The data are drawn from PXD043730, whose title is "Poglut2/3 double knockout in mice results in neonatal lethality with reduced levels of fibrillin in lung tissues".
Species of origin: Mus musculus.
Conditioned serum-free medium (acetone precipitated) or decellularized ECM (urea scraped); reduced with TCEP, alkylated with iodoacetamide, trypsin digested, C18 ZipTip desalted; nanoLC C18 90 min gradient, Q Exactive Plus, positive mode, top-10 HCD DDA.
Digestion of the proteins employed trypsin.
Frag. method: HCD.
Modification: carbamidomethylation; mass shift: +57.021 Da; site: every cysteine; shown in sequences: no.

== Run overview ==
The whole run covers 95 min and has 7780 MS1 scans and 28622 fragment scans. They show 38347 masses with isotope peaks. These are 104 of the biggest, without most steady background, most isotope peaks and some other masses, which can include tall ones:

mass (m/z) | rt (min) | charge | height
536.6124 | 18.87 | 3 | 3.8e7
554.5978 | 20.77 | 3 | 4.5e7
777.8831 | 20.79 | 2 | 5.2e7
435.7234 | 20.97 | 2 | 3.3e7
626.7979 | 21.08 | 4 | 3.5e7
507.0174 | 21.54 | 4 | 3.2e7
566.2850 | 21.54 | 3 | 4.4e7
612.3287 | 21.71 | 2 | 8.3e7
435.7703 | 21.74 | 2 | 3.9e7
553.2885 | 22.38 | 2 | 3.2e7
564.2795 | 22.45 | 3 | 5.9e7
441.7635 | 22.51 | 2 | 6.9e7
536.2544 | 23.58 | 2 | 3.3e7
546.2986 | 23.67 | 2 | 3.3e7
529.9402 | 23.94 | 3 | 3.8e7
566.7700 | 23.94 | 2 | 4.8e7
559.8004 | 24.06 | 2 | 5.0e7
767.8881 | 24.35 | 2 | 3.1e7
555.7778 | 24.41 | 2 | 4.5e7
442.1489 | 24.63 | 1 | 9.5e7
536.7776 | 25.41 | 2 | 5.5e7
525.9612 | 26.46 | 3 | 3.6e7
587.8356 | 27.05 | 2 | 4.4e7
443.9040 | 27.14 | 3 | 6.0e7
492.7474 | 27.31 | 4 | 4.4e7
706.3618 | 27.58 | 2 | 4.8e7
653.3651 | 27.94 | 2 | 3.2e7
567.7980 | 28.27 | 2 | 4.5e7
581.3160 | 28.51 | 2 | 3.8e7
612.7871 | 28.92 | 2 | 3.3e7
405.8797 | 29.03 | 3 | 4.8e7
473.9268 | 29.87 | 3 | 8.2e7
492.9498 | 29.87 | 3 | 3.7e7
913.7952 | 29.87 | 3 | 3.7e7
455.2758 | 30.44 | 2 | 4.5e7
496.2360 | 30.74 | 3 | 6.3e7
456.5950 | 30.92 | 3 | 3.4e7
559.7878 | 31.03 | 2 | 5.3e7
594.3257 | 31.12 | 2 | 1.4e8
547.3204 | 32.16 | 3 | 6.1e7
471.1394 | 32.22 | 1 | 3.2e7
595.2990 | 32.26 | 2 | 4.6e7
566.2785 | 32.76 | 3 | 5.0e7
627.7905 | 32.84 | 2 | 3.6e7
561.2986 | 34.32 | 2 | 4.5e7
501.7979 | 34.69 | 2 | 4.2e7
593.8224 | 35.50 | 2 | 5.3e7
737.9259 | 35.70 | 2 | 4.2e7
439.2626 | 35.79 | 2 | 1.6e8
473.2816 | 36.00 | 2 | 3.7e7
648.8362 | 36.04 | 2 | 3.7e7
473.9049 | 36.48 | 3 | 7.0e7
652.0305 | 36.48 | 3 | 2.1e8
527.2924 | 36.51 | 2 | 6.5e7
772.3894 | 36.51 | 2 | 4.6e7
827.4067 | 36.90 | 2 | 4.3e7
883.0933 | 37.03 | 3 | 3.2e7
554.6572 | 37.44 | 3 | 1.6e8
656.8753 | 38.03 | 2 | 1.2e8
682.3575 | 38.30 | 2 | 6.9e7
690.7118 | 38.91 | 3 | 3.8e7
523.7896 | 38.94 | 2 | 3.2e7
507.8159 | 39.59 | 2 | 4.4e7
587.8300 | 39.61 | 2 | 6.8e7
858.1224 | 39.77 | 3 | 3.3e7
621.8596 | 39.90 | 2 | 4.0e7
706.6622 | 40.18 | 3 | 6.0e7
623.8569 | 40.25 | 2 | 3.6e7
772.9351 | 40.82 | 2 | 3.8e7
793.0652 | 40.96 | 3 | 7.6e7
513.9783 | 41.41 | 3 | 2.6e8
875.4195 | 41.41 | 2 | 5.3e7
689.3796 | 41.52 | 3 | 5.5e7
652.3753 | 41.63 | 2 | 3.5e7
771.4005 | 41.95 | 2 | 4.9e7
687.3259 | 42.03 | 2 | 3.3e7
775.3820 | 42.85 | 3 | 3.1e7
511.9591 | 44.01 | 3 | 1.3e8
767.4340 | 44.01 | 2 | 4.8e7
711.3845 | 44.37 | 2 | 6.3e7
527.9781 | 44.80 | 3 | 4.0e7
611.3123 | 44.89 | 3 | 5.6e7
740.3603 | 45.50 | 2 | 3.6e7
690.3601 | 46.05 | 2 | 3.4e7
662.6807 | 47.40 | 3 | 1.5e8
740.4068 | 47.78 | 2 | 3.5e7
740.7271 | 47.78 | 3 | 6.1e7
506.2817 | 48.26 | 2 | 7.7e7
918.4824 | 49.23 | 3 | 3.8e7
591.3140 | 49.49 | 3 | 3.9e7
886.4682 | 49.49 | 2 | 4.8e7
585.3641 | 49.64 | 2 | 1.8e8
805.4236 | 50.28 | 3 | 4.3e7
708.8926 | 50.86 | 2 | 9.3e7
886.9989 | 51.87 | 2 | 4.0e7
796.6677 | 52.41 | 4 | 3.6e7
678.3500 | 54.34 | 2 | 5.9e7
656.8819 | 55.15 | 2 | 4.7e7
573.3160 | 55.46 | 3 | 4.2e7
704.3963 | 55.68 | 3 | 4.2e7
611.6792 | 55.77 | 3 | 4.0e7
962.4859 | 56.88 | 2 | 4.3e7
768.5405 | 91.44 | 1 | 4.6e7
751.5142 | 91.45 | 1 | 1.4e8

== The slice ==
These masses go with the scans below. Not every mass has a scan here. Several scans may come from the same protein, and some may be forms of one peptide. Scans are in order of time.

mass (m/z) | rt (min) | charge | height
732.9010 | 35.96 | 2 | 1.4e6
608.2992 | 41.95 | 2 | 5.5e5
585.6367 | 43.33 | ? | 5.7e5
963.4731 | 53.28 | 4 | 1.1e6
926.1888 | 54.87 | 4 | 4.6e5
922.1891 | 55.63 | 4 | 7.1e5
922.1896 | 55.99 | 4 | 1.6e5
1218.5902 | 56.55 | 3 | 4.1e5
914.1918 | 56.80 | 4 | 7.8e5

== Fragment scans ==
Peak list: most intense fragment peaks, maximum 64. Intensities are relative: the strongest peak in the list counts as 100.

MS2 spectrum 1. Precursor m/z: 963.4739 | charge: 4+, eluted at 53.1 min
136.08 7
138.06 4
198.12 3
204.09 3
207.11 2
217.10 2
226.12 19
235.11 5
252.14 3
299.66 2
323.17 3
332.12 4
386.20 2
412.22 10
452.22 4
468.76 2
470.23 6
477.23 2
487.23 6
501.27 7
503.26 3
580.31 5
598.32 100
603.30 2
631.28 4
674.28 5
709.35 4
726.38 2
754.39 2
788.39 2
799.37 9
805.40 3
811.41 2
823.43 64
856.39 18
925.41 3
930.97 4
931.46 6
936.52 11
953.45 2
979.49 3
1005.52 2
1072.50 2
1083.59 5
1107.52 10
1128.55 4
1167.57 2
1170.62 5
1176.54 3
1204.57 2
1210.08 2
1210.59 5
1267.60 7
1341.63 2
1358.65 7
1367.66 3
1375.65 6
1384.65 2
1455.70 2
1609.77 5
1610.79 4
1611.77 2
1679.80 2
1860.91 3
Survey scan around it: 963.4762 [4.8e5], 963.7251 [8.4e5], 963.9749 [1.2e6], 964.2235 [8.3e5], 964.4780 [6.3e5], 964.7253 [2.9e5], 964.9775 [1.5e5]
Interpreted peaks:
501.27: y4
598.32: y5
299.66: y5^2
726.38: y6
823.43: y7
412.22: y7^2
936.52: y8
468.76: y8^2
1083.59: y9
1170.62: y10
1610.79: y33^2
487.23: b5
631.28: b7
799.37: b9
856.39: b10
953.45: b11
477.23: b11^2
1107.52: b13
1204.57: b14
1358.65: b16
1455.70: b17
1609.77: b19
805.40: b19^2
1860.91: b22
930.97: b22^2
979.49: b23^2
1128.55: b27^2
1210.08: b28^2
1267.60: b29^2
1384.65: b31^2
386.20: y3-H2O
580.31: y5-H2O
709.35: y6-NH3
235.11: b5-H2O^2
1341.63: b16-NH3
1375.65: b31-H2O^2
198.12: int PQ-CO
226.12: int PQ
252.14: int GPP
323.17: int PQP
452.22: int PPQE
503.26: int PPGPPG
136.08: Imm-Y
931.46: b22^2 isotope
1210.59: b28^2 isotope
Peptide: GRTGDSGPAGPPGPPGPPGPPGPPSGGYDFSFLPQPPQEK [99%]
From: Collagen alpha-1(I) chain (Col1a1, P11087)

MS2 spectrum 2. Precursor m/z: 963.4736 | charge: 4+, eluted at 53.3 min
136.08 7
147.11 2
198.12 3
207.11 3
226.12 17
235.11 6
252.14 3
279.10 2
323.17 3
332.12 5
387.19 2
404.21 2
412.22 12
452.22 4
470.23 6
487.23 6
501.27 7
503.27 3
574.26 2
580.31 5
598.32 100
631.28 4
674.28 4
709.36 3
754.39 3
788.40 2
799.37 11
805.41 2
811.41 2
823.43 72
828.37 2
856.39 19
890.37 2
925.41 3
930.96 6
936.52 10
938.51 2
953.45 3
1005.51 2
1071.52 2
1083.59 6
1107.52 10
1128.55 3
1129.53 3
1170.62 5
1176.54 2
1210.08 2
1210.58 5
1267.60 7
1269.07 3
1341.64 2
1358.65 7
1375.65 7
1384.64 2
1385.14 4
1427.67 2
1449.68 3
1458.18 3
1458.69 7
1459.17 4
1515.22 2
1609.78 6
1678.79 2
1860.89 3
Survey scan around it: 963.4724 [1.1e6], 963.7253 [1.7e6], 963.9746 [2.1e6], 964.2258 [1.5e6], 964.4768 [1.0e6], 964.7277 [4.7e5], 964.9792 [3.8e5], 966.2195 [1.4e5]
The same precursor as scan 1 and at about the same time. The peaks in common include scan 1's b31^2, y4, y5, y7, y7^2, y8, y9 and y10.
Interpreted peaks:
147.11: y1
404.21: y3
501.27: y4
598.32: y5
823.43: y7
412.22: y7^2
936.52: y8
1083.59: y9
1170.62: y10
487.23: b5
574.26: b6
631.28: b7
799.37: b9
856.39: b10
953.45: b11
1107.52: b13
1358.65: b16
1609.78: b19
1860.89: b22
930.96: b22^2
1071.52: b25^2
1128.55: b27^2
1210.08: b28^2
1267.60: b29^2
1384.64: b31^2
1458.18: b32^2
387.19: y3-NH3
580.31: y5-H2O
709.36: y6-NH3
235.11: b5-H2O^2
1375.65: b31-H2O^2
1449.68: b32-NH3^2
198.12: int PQ-CO
226.12: int PQ
252.14: int GPP
279.10: int YD
323.17: int PQP
452.22: int PPQE
503.27: int PPGPPG
136.08: Imm-Y
1210.58: b28^2 isotope
1385.14: b31^2 isotope
1458.69: b32^2 isotope
Peptide: GRTGDSGPAGPPGPPGPPGPPGPPSGGYDFSFLPQPPQEK [99%]
From: Collagen alpha-1(I) chain (Col1a1, P11087)

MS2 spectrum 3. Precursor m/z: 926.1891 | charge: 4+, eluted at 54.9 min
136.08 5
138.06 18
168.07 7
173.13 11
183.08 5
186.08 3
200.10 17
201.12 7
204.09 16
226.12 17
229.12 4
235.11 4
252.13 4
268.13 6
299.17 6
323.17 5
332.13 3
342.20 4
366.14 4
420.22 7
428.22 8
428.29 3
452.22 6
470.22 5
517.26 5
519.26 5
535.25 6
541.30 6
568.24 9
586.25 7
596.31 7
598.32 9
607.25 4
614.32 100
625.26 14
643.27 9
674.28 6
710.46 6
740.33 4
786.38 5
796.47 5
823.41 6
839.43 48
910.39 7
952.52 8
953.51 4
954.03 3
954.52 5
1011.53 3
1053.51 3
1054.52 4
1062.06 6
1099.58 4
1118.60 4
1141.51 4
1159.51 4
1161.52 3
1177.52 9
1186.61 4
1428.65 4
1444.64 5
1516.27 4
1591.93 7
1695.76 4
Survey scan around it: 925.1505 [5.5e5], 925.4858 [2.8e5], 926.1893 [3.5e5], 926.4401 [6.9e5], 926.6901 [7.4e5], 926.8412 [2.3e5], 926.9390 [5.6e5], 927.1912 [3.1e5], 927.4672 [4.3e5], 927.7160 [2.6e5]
Interpreted peaks:
517.26: y4
614.32: y5
839.43: y7
420.22: y7^2
952.52: y8
1099.58: y9
1186.61: y10
586.25: b7
643.27: b8
740.33: b9
910.39: b11
1177.52: b14
1444.64: b17
1695.76: b20
596.31: y5-H2O
568.24: b7-H2O
625.26: b8-H2O
1159.51: b14-H2O
226.12: int PQ
235.11: int FS
252.13: int GPP
268.13: int GPP[Oxidation]
323.17: int PQP
519.26: int PP[Oxidation]GPPG
535.25: int PP[Oxidation]GPP[Oxidation]G
136.08: Imm-Y
Peptide: TGDSGPAGPP[Oxidation]GPP[Oxidation]GPP[Oxidation]GPPGPPSGGYDFSFLPQPP[Oxidation]QEK [15%]; or TGDSGPAGPP[Oxidation]GPP[Oxidation]GPPGPP[Oxidation]GPPSGGYDFSFLPQPP[Oxidation]QEK [15%]
From: Collagen alpha-1(I) chain (Col1a1, P11087), if the peptide is right

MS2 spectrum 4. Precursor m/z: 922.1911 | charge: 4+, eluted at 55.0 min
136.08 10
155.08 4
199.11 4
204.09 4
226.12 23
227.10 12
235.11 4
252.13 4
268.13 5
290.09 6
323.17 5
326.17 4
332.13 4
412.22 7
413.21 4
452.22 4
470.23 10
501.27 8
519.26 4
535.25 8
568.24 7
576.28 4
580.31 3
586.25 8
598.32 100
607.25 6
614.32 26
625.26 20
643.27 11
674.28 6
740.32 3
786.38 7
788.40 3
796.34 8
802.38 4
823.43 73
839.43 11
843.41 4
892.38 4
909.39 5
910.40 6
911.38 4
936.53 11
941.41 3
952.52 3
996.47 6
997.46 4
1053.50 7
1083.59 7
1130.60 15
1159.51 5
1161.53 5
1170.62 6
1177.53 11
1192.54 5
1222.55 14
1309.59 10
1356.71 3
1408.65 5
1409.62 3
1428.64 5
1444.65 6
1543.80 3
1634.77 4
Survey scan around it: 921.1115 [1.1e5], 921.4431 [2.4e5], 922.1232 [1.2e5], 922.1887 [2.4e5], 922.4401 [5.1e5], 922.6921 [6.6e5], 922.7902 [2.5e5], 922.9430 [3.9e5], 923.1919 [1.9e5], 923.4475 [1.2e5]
Interpreted peaks:
501.27: y4
598.32: y5
823.43: y7
412.22: y7^2
936.53: y8
1083.59: y9
1170.62: y10
1634.77: y33^2
586.25: b7
643.27: b8
740.32: b9
910.40: b11
1177.53: b14
1444.65: b17
580.31: y5-H2O
1408.65: y28-NH3^2
568.24: b7-H2O
625.26: b8-H2O
892.38: b11-H2O
1159.51: b14-H2O
155.08: int GP
226.12: int PQ
235.11: int FS
252.13: int GPP
268.13: int GPP[Oxidation]
323.17: int PQP
452.22: int PPQE
519.26: int PP[Oxidation]GPPG
535.25: int PP[Oxidation]GPP[Oxidation]G
136.08: Imm-Y
Peptide: TGDSGPAGPP[Oxidation]GPP[Oxidation]GPP[Oxidation]GPPGPPSGGYDFSFLPQPPQEK [15%]; or TGDSGPAGPP[Oxidation]GPP[Oxidation]GPPGPP[Oxidation]GPPSGGYDFSFLPQPPQEK [15%]
From: Collagen alpha-1(I) chain (Col1a1, P11087), if the peptide is right

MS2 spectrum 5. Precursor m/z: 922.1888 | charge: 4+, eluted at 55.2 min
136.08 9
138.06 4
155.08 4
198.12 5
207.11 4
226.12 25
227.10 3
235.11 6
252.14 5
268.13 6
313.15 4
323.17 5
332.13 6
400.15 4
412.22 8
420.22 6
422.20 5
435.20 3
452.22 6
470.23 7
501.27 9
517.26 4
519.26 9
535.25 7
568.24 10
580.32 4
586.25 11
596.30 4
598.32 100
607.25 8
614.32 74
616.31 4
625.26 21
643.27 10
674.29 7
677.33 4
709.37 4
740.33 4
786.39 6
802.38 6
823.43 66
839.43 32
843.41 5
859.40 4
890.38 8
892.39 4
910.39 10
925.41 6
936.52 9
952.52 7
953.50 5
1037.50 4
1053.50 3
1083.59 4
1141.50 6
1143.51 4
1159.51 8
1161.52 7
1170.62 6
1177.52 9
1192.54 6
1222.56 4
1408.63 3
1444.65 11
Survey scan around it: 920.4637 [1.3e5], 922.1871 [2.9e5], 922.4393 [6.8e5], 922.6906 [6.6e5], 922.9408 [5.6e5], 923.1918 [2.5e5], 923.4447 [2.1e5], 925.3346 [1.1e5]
Interpreted peaks:
501.27: y4
598.32: y5
823.43: y7
412.22: y7^2
936.52: y8
1083.59: y9
1170.62: y10
586.25: b7
643.27: b8
740.33: b9
910.39: b11
1177.52: b14
1444.65: b17
580.32: y5-H2O
709.37: y6-NH3
400.15: b5-H2O
568.24: b7-H2O
625.26: b8-H2O
892.39: b11-H2O
1159.51: b14-H2O
155.08: int GP
198.12: int PQ-CO
207.11: int FS-CO
226.12: int PQ
235.11: int FS
252.14: int GPP
268.13: int GPP[Oxidation]
313.15: int SGPA
323.17: int PQP
422.20: int P[Oxidation]GPPG
452.22: int PPQE
519.26: int PP[Oxidation]GPPG
535.25: int PP[Oxidation]GPP[Oxidation]G
677.33: int PQPPQE
136.08: Imm-Y
Peptide: TGDSGPAGPP[Oxidation]GPP[Oxidation]GPP[Oxidation]GPPGPPSGGYDFSFLPQPPQEK [25%]; or TGDSGPAGPP[Oxidation]GPP[Oxidation]GPPGPP[Oxidation]GPPSGGYDFSFLPQPPQEK [10%]
From: Collagen alpha-1(I) chain (Col1a1, P11087), if the peptide is right

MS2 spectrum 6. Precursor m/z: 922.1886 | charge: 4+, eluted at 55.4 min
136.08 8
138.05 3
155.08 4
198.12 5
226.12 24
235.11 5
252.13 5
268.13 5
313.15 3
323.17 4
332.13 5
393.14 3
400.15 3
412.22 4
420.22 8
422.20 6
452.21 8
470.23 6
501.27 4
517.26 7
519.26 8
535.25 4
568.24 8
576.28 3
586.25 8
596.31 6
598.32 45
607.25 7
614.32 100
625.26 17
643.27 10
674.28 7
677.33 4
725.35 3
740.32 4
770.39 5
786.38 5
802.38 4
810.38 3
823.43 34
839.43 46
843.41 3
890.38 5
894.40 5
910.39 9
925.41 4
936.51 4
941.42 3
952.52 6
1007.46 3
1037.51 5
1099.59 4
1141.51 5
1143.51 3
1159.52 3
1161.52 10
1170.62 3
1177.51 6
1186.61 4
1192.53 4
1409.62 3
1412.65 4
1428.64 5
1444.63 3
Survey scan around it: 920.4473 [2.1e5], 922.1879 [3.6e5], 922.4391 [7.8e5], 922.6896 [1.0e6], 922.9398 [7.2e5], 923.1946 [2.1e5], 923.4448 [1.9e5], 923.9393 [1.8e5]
Interpreted peaks:
517.26: y4
614.32: y5
839.43: y7
420.22: y7^2
952.52: y8
1099.59: y9
1186.61: y10
586.25: b7
643.27: b8
740.32: b9
910.39: b11
1161.52: b14
1428.64: b17
596.31: y5-H2O
725.35: y6-NH3
400.15: b5-H2O
568.24: b7-H2O
625.26: b8-H2O
1143.51: b14-H2O
155.08: int GP
198.12: int PQ-CO
226.12: int PQ
235.11: int FS
252.13: int GPP
268.13: int GPP[Oxidation]
313.15: int SGPA
323.17: int PQP
393.14: int GGYD
422.20: int P[Oxidation]GPPG
519.26: int PP[Oxidation]GPPG
136.08: Imm-Y
Peptide: TGDSGPAGPP[Oxidation]GPPGPP[Oxidation]GPPGPPSGGYDFSFLPQPP[Oxidation]QEK [10%]; or TGDSGPAGPP[Oxidation]GPPGPPGPP[Oxidation]GPPSGGYDFSFLPQPP[Oxidation]QEK [10%]; or TGDSGPAGPPGPP[Oxidation]GPP[Oxidation]GPPGPPSGGYDFSFLPQPP[Oxidation]QEK [5%]; or TGDSGPAGPP[Oxidation]GPPGPP[Oxidation]GPPGPPSGGYDFSFLPQP[Oxidation]PQEK [5%]
From: Collagen alpha-1(I) chain (Col1a1, P11087), if the peptide is right

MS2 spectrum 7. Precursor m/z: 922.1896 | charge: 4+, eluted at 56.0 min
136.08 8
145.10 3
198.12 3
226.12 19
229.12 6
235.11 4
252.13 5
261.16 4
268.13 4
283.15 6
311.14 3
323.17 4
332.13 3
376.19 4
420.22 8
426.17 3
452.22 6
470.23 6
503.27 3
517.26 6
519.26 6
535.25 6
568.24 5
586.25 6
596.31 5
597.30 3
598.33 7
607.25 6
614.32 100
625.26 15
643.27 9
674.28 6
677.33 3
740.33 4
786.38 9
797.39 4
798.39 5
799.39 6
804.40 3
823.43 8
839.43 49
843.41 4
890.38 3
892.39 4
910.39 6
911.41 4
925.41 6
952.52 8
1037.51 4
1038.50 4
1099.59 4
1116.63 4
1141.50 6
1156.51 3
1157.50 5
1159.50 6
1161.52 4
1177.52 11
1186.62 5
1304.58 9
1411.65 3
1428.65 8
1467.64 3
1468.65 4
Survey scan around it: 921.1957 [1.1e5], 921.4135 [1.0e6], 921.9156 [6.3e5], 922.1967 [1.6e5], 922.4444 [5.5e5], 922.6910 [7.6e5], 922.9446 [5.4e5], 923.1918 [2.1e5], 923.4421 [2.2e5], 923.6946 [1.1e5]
Interpreted peaks:
517.26: y4
614.32: y5
839.43: y7
420.22: y7^2
952.52: y8
1099.59: y9
1186.62: y10
586.25: b7
643.27: b8
740.33: b9
910.39: b11
1177.52: b14
1428.65: b17
596.31: y5-H2O
797.39: y13-H2O^2
568.24: b7-H2O
625.26: b8-H2O
892.39: b11-H2O
1159.50: b14-H2O
198.12: int PQ-CO
226.12: int PQ
235.11: int FS
252.13: int GPP
268.13: int GPP[Oxidation]
323.17: int PQP
426.17: int YDF
503.27: int PPGPPG
519.26: int PP[Oxidation]GPPG
535.25: int PP[Oxidation]GPP[Oxidation]G
136.08: Imm-Y
Peptide: TGDSGPAGPP[Oxidation]GPP[Oxidation]GPPGPPGPPSGGYDFSFLPQPP[Oxidation]QEK [25%]; or TGDSGPAGPP[Oxidation]GPPGPP[Oxidation]GPPGPPSGGYDFSFLPQPP[Oxidation]QEK [10%]
From: Collagen alpha-1(I) chain (Col1a1, P11087), if the peptide is right

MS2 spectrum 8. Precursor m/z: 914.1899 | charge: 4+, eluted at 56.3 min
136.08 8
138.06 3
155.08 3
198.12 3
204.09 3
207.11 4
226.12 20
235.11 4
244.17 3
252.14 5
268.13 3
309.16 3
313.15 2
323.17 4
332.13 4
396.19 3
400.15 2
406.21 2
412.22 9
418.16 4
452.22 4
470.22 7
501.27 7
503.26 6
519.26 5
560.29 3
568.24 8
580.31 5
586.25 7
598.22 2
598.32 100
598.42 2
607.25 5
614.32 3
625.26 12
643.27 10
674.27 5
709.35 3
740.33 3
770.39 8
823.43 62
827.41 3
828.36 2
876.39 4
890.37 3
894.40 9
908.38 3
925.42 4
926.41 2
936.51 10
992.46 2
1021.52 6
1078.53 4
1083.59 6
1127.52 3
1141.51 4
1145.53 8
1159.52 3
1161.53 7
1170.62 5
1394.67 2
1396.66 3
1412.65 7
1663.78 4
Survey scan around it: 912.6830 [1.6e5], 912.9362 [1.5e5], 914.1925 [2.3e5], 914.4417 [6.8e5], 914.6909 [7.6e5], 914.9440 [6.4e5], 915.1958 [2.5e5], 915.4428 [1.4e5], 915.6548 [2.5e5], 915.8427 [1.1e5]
Interpreted peaks:
501.27: y4
598.32: y5
823.43: y7
412.22: y7^2
936.51: y8
1083.59: y9
1170.62: y10
418.16: b5
586.25: b7
643.27: b8
740.33: b9
894.40: b11
1145.53: b14
1412.65: b17
1663.78: b20
580.31: y5-H2O
709.35: y6-NH3
400.15: b5-H2O
568.24: b7-H2O
625.26: b8-H2O
876.39: b11-H2O
1127.52: b14-H2O
155.08: int GP
198.12: int PQ-CO
207.11: int FS-CO
226.12: int PQ
235.11: int FS
252.14: int GPP
268.13: int GPP[Oxidation]
309.16: int GPPG
313.15: int SGPA
323.17: int PQP
396.19: int PPSGG
406.21: int PGPPG
452.22: int PPQE
503.26: int PPGPPG
519.26: int PPGPP[Oxidation]G
136.08: Imm-Y
Peptide: TGDSGPAGPPGPPGPP[Oxidation]GPPGPPSGGYDFSFLPQPPQEK [20%]; or TGDSGPAGPPGPPGPPGPP[Oxidation]GPPSGGYDFSFLPQPPQEK [10%]
From: Collagen alpha-1(I) chain (Col1a1, P11087), if the peptide is right

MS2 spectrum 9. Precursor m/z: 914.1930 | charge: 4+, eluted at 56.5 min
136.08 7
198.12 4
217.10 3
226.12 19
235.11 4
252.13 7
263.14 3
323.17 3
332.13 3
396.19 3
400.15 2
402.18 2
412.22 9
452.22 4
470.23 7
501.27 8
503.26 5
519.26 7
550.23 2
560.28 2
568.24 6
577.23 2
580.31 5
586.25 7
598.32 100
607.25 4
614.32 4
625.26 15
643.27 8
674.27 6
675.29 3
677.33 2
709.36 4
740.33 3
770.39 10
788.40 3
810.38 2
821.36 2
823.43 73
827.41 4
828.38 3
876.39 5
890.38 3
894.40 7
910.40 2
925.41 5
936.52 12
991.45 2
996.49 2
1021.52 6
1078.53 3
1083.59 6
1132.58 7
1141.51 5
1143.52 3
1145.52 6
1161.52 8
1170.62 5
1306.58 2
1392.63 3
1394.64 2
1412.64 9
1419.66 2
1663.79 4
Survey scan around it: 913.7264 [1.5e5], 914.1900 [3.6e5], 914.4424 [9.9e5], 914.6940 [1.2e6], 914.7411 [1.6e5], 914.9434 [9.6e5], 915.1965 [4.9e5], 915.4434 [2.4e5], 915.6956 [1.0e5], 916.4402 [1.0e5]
Interpreted peaks:
501.27: y4
598.32: y5
823.43: y7
412.22: y7^2
936.52: y8
1083.59: y9
1170.62: y10
586.25: b7
643.27: b8
740.33: b9
894.40: b11
991.45: b12
1161.52: b14
1412.64: b17
1663.79: b20
580.31: y5-H2O
709.36: y6-NH3
400.15: b5-H2O
568.24: b7-H2O
625.26: b8-H2O
876.39: b11-H2O
1143.52: b14-H2O
1394.64: b17-H2O
198.12: int PQ-CO
217.10: int FS-H2O
226.12: int PQ
235.11: int FS
252.13: int GPP
323.17: int PQP
396.19: int PPSGG
452.22: int PPQE
503.26: int PPGPPG
519.26: int PPGPP[Oxidation]G
577.23: int PSGGYD
677.33: int PQPPQE
136.08: Imm-Y
Peptide: TGDSGPAGPPGPP[Oxidation]GPPGPPGPPSGGYDFSFLPQPPQEK [30%]; or TGDSGPAGPPGPPGPP[Oxidation]GPPGPPSGGYDFSFLPQPPQEK [5%]
From: Collagen alpha-1(I) chain (Col1a1, P11087), if the peptide is right

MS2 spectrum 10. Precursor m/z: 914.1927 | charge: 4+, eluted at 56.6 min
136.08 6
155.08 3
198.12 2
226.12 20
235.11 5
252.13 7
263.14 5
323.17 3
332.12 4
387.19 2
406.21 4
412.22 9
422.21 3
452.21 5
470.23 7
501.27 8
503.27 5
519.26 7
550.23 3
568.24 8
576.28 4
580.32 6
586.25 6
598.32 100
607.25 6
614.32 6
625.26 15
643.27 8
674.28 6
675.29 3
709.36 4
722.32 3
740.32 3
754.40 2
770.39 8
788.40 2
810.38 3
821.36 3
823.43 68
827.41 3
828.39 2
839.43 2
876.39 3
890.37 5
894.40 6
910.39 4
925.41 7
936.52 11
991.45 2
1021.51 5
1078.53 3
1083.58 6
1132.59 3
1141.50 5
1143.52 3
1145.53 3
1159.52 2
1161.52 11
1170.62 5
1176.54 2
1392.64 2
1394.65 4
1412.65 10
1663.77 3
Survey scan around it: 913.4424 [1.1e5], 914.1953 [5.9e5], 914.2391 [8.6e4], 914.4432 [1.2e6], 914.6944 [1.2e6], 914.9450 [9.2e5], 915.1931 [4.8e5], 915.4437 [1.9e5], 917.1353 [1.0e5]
Interpreted peaks:
501.27: y4
598.32: y5
823.43: y7
412.22: y7^2
936.52: y8
1083.58: y9
1170.62: y10
586.25: b7
643.27: b8
740.32: b9
894.40: b11
991.45: b12
1161.52: b14
1412.65: b17
1663.77: b20
387.19: y3-NH3
580.32: y5-H2O
709.36: y6-NH3
568.24: b7-H2O
625.26: b8-H2O
876.39: b11-H2O
1143.52: b14-H2O
155.08: int GP
198.12: int PQ-CO
226.12: int PQ
235.11: int FS
252.13: int GPP
323.17: int PQP
406.21: int PGPPG
422.21: int PGPP[Oxidation]G
452.21: int PPQE
503.27: int PPGPPG
519.26: int PPGPP[Oxidation]G
136.08: Imm-Y
Peptide: TGDSGPAGPPGPP[Oxidation]GPPGPPGPPSGGYDFSFLPQPPQEK [30%]; or TGDSGPAGPPGPPGPP[Oxidation]GPPGPPSGGYDFSFLPQPPQEK [5%]
From: Collagen alpha-1(I) chain (Col1a1, P11087), if the peptide is right

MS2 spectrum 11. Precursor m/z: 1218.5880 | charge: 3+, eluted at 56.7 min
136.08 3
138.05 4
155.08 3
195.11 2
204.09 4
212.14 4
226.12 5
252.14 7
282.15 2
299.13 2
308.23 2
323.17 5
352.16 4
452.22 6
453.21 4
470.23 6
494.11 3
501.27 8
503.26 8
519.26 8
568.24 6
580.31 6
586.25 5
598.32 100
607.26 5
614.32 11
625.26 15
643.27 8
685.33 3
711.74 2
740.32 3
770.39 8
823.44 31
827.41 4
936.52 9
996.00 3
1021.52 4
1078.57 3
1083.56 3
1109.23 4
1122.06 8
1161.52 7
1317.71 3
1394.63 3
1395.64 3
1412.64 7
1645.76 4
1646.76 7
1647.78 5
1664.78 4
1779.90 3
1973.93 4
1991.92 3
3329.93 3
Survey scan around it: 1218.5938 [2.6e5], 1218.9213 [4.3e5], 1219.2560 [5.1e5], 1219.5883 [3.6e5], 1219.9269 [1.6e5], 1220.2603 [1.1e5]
Interpreted peaks:
501.27: y4
598.32: y5
823.44: y7
936.52: y8
1317.71: y11
996.00: y18^2
586.25: b7
643.27: b8
740.32: b9
1161.52: b14
1412.64: b17
580.31: y5-H2O
1973.93: y18-NH3
568.24: b7-H2O
625.26: b8-H2O
1394.63: b17-H2O
1645.76: b20-H2O
155.08: int GP
195.11: int PP
226.12: int PQ
252.14: int GPP
282.15: int PPS
299.13: int PSGG
323.17: int PQP
452.22: int PPQE
503.26: int PPGPPG
519.26: int PP[Oxidation]GPPG
136.08: Imm-Y
1395.64: b17-H2O isotope
1646.76: b20-H2O isotope
Peptide: TGDSGPAGPP[Oxidation]GPPGPPGPPGPPSGGYDFSFLPQPPQEK [20%]; or TGDSGPAGPPGPP[Oxidation]GPPGPPGPPSGGYDFSFLPQPPQEK [15%]
From: Collagen alpha-1(I) chain (Col1a1, P11087), if the peptide is right

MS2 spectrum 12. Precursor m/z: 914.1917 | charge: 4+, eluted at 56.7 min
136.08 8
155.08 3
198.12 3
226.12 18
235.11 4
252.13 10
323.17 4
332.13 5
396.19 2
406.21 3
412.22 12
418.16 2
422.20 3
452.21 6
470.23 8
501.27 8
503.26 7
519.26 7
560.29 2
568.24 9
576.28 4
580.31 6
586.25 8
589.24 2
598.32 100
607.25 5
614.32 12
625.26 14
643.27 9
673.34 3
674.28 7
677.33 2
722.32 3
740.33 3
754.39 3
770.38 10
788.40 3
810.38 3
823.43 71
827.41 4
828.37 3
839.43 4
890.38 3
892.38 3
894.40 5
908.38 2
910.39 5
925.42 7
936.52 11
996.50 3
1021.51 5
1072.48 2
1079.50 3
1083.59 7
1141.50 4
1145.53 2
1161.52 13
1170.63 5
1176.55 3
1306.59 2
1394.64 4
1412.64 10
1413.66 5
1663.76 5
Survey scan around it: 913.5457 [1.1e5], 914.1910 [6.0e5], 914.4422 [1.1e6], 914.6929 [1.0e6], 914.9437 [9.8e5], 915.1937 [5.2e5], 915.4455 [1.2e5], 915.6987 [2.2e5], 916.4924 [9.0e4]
Interpreted peaks:
501.27: y4
598.32: y5
823.43: y7
412.22: y7^2
936.52: y8
1083.59: y9
1170.63: y10
418.16: b5
586.25: b7
643.27: b8
740.33: b9
910.39: b11
1161.52: b14
1412.64: b17
1663.76: b20
580.31: y5-H2O
568.24: b7-H2O
625.26: b8-H2O
722.32: b9-H2O
892.38: b11-H2O
1394.64: b17-H2O
155.08: int GP
198.12: int PQ-CO
226.12: int PQ
235.11: int FS
252.13: int GPP
323.17: int PQP
396.19: int PPSGG
406.21: int PGPPG
422.20: int P[Oxidation]GPPG
452.21: int PPQE
503.26: int PPGPPG
519.26: int PP[Oxidation]GPPG
677.33: int PQPPQE
136.08: Imm-Y
Peptide: TGDSGPAGPP[Oxidation]GPPGPPGPPGPPSGGYDFSFLPQPPQEK [30%]; or TGDSGPAGPPGPP[Oxidation]GPPGPPGPPSGGYDFSFLPQPPQEK [5%]
From: Collagen alpha-1(I) chain (Col1a1, P11087), if the peptide is right

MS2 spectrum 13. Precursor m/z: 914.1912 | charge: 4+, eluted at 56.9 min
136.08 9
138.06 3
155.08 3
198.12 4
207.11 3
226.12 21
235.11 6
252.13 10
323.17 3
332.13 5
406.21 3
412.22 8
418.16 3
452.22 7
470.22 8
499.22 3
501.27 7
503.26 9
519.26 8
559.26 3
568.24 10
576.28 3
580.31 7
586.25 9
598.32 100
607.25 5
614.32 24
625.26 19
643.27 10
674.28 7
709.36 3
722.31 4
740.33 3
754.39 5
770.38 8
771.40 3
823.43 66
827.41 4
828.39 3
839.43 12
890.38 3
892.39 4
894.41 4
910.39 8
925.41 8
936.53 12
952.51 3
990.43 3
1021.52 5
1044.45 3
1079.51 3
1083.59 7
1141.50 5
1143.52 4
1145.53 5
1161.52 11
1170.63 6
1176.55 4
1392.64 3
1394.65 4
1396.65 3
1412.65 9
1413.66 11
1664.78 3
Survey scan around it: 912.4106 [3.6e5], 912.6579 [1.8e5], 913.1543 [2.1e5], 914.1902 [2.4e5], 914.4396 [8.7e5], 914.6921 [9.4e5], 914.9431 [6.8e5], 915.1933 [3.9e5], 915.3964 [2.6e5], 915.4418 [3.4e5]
Interpreted peaks:
501.27: y4
598.32: y5
823.43: y7
412.22: y7^2
936.53: y8
1083.59: y9
1170.63: y10
418.16: b5
586.25: b7
643.27: b8
740.33: b9
910.39: b11
1161.52: b14
1412.65: b17
580.31: y5-H2O
568.24: b7-H2O
625.26: b8-H2O
722.31: b9-H2O
892.39: b11-H2O
1143.52: b14-H2O
1394.65: b17-H2O
155.08: int GP
198.12: int PQ-CO
207.11: int FS-CO
226.12: int PQ
235.11: int FS
252.13: int GPP
323.17: int PQP
406.21: int PGPPG
452.22: int PPQE
503.26: int PPGPPG
519.26: int PP[Oxidation]GPPG
559.26: int PPSGGY
136.08: Imm-Y
1413.66: b17 isotope
Peptide: TGDSGPAGPP[Oxidation]GPPGPPGPPGPPSGGYDFSFLPQPPQEK [35%]
From: Collagen alpha-1(I) chain (Col1a1, P11087), if the peptide is right

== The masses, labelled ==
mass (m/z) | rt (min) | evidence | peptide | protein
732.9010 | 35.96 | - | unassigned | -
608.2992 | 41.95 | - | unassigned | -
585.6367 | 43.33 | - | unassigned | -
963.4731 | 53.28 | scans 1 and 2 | GRTGDSGPAGPPGPPGPPGPPGPPSGGYDFSFLPQPPQEK | Col1a1
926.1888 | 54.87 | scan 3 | TGDSGPAGPP[Oxidation]GPP[Oxidation]GPP[Oxidation]GPPGPPSGGYDFSFLPQPP[Oxidation]QEK (only a guess) | Col1a1, if the peptide is right
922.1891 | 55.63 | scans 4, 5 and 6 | TGDSGPAGPP[Oxidation]GPP[Oxidation]GPP[Oxidation]GPPGPPSGGYDFSFLPQPPQEK (only a guess) | Col1a1, if the peptide is right
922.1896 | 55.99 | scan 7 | TGDSGPAGPP[Oxidation]GPP[Oxidation]GPPGPPGPPSGGYDFSFLPQPP[Oxidation]QEK (only a guess) | Col1a1, if the peptide is right
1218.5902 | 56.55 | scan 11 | TGDSGPAGPP[Oxidation]GPPGPPGPPGPPSGGYDFSFLPQPPQEK (only a guess) | Col1a1, if the peptide is right
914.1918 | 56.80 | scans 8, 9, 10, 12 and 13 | TGDSGPAGPP[Oxidation]GPPGPPGPPGPPSGGYDFSFLPQPPQEK (only a guess) | Col1a1, if the peptide is right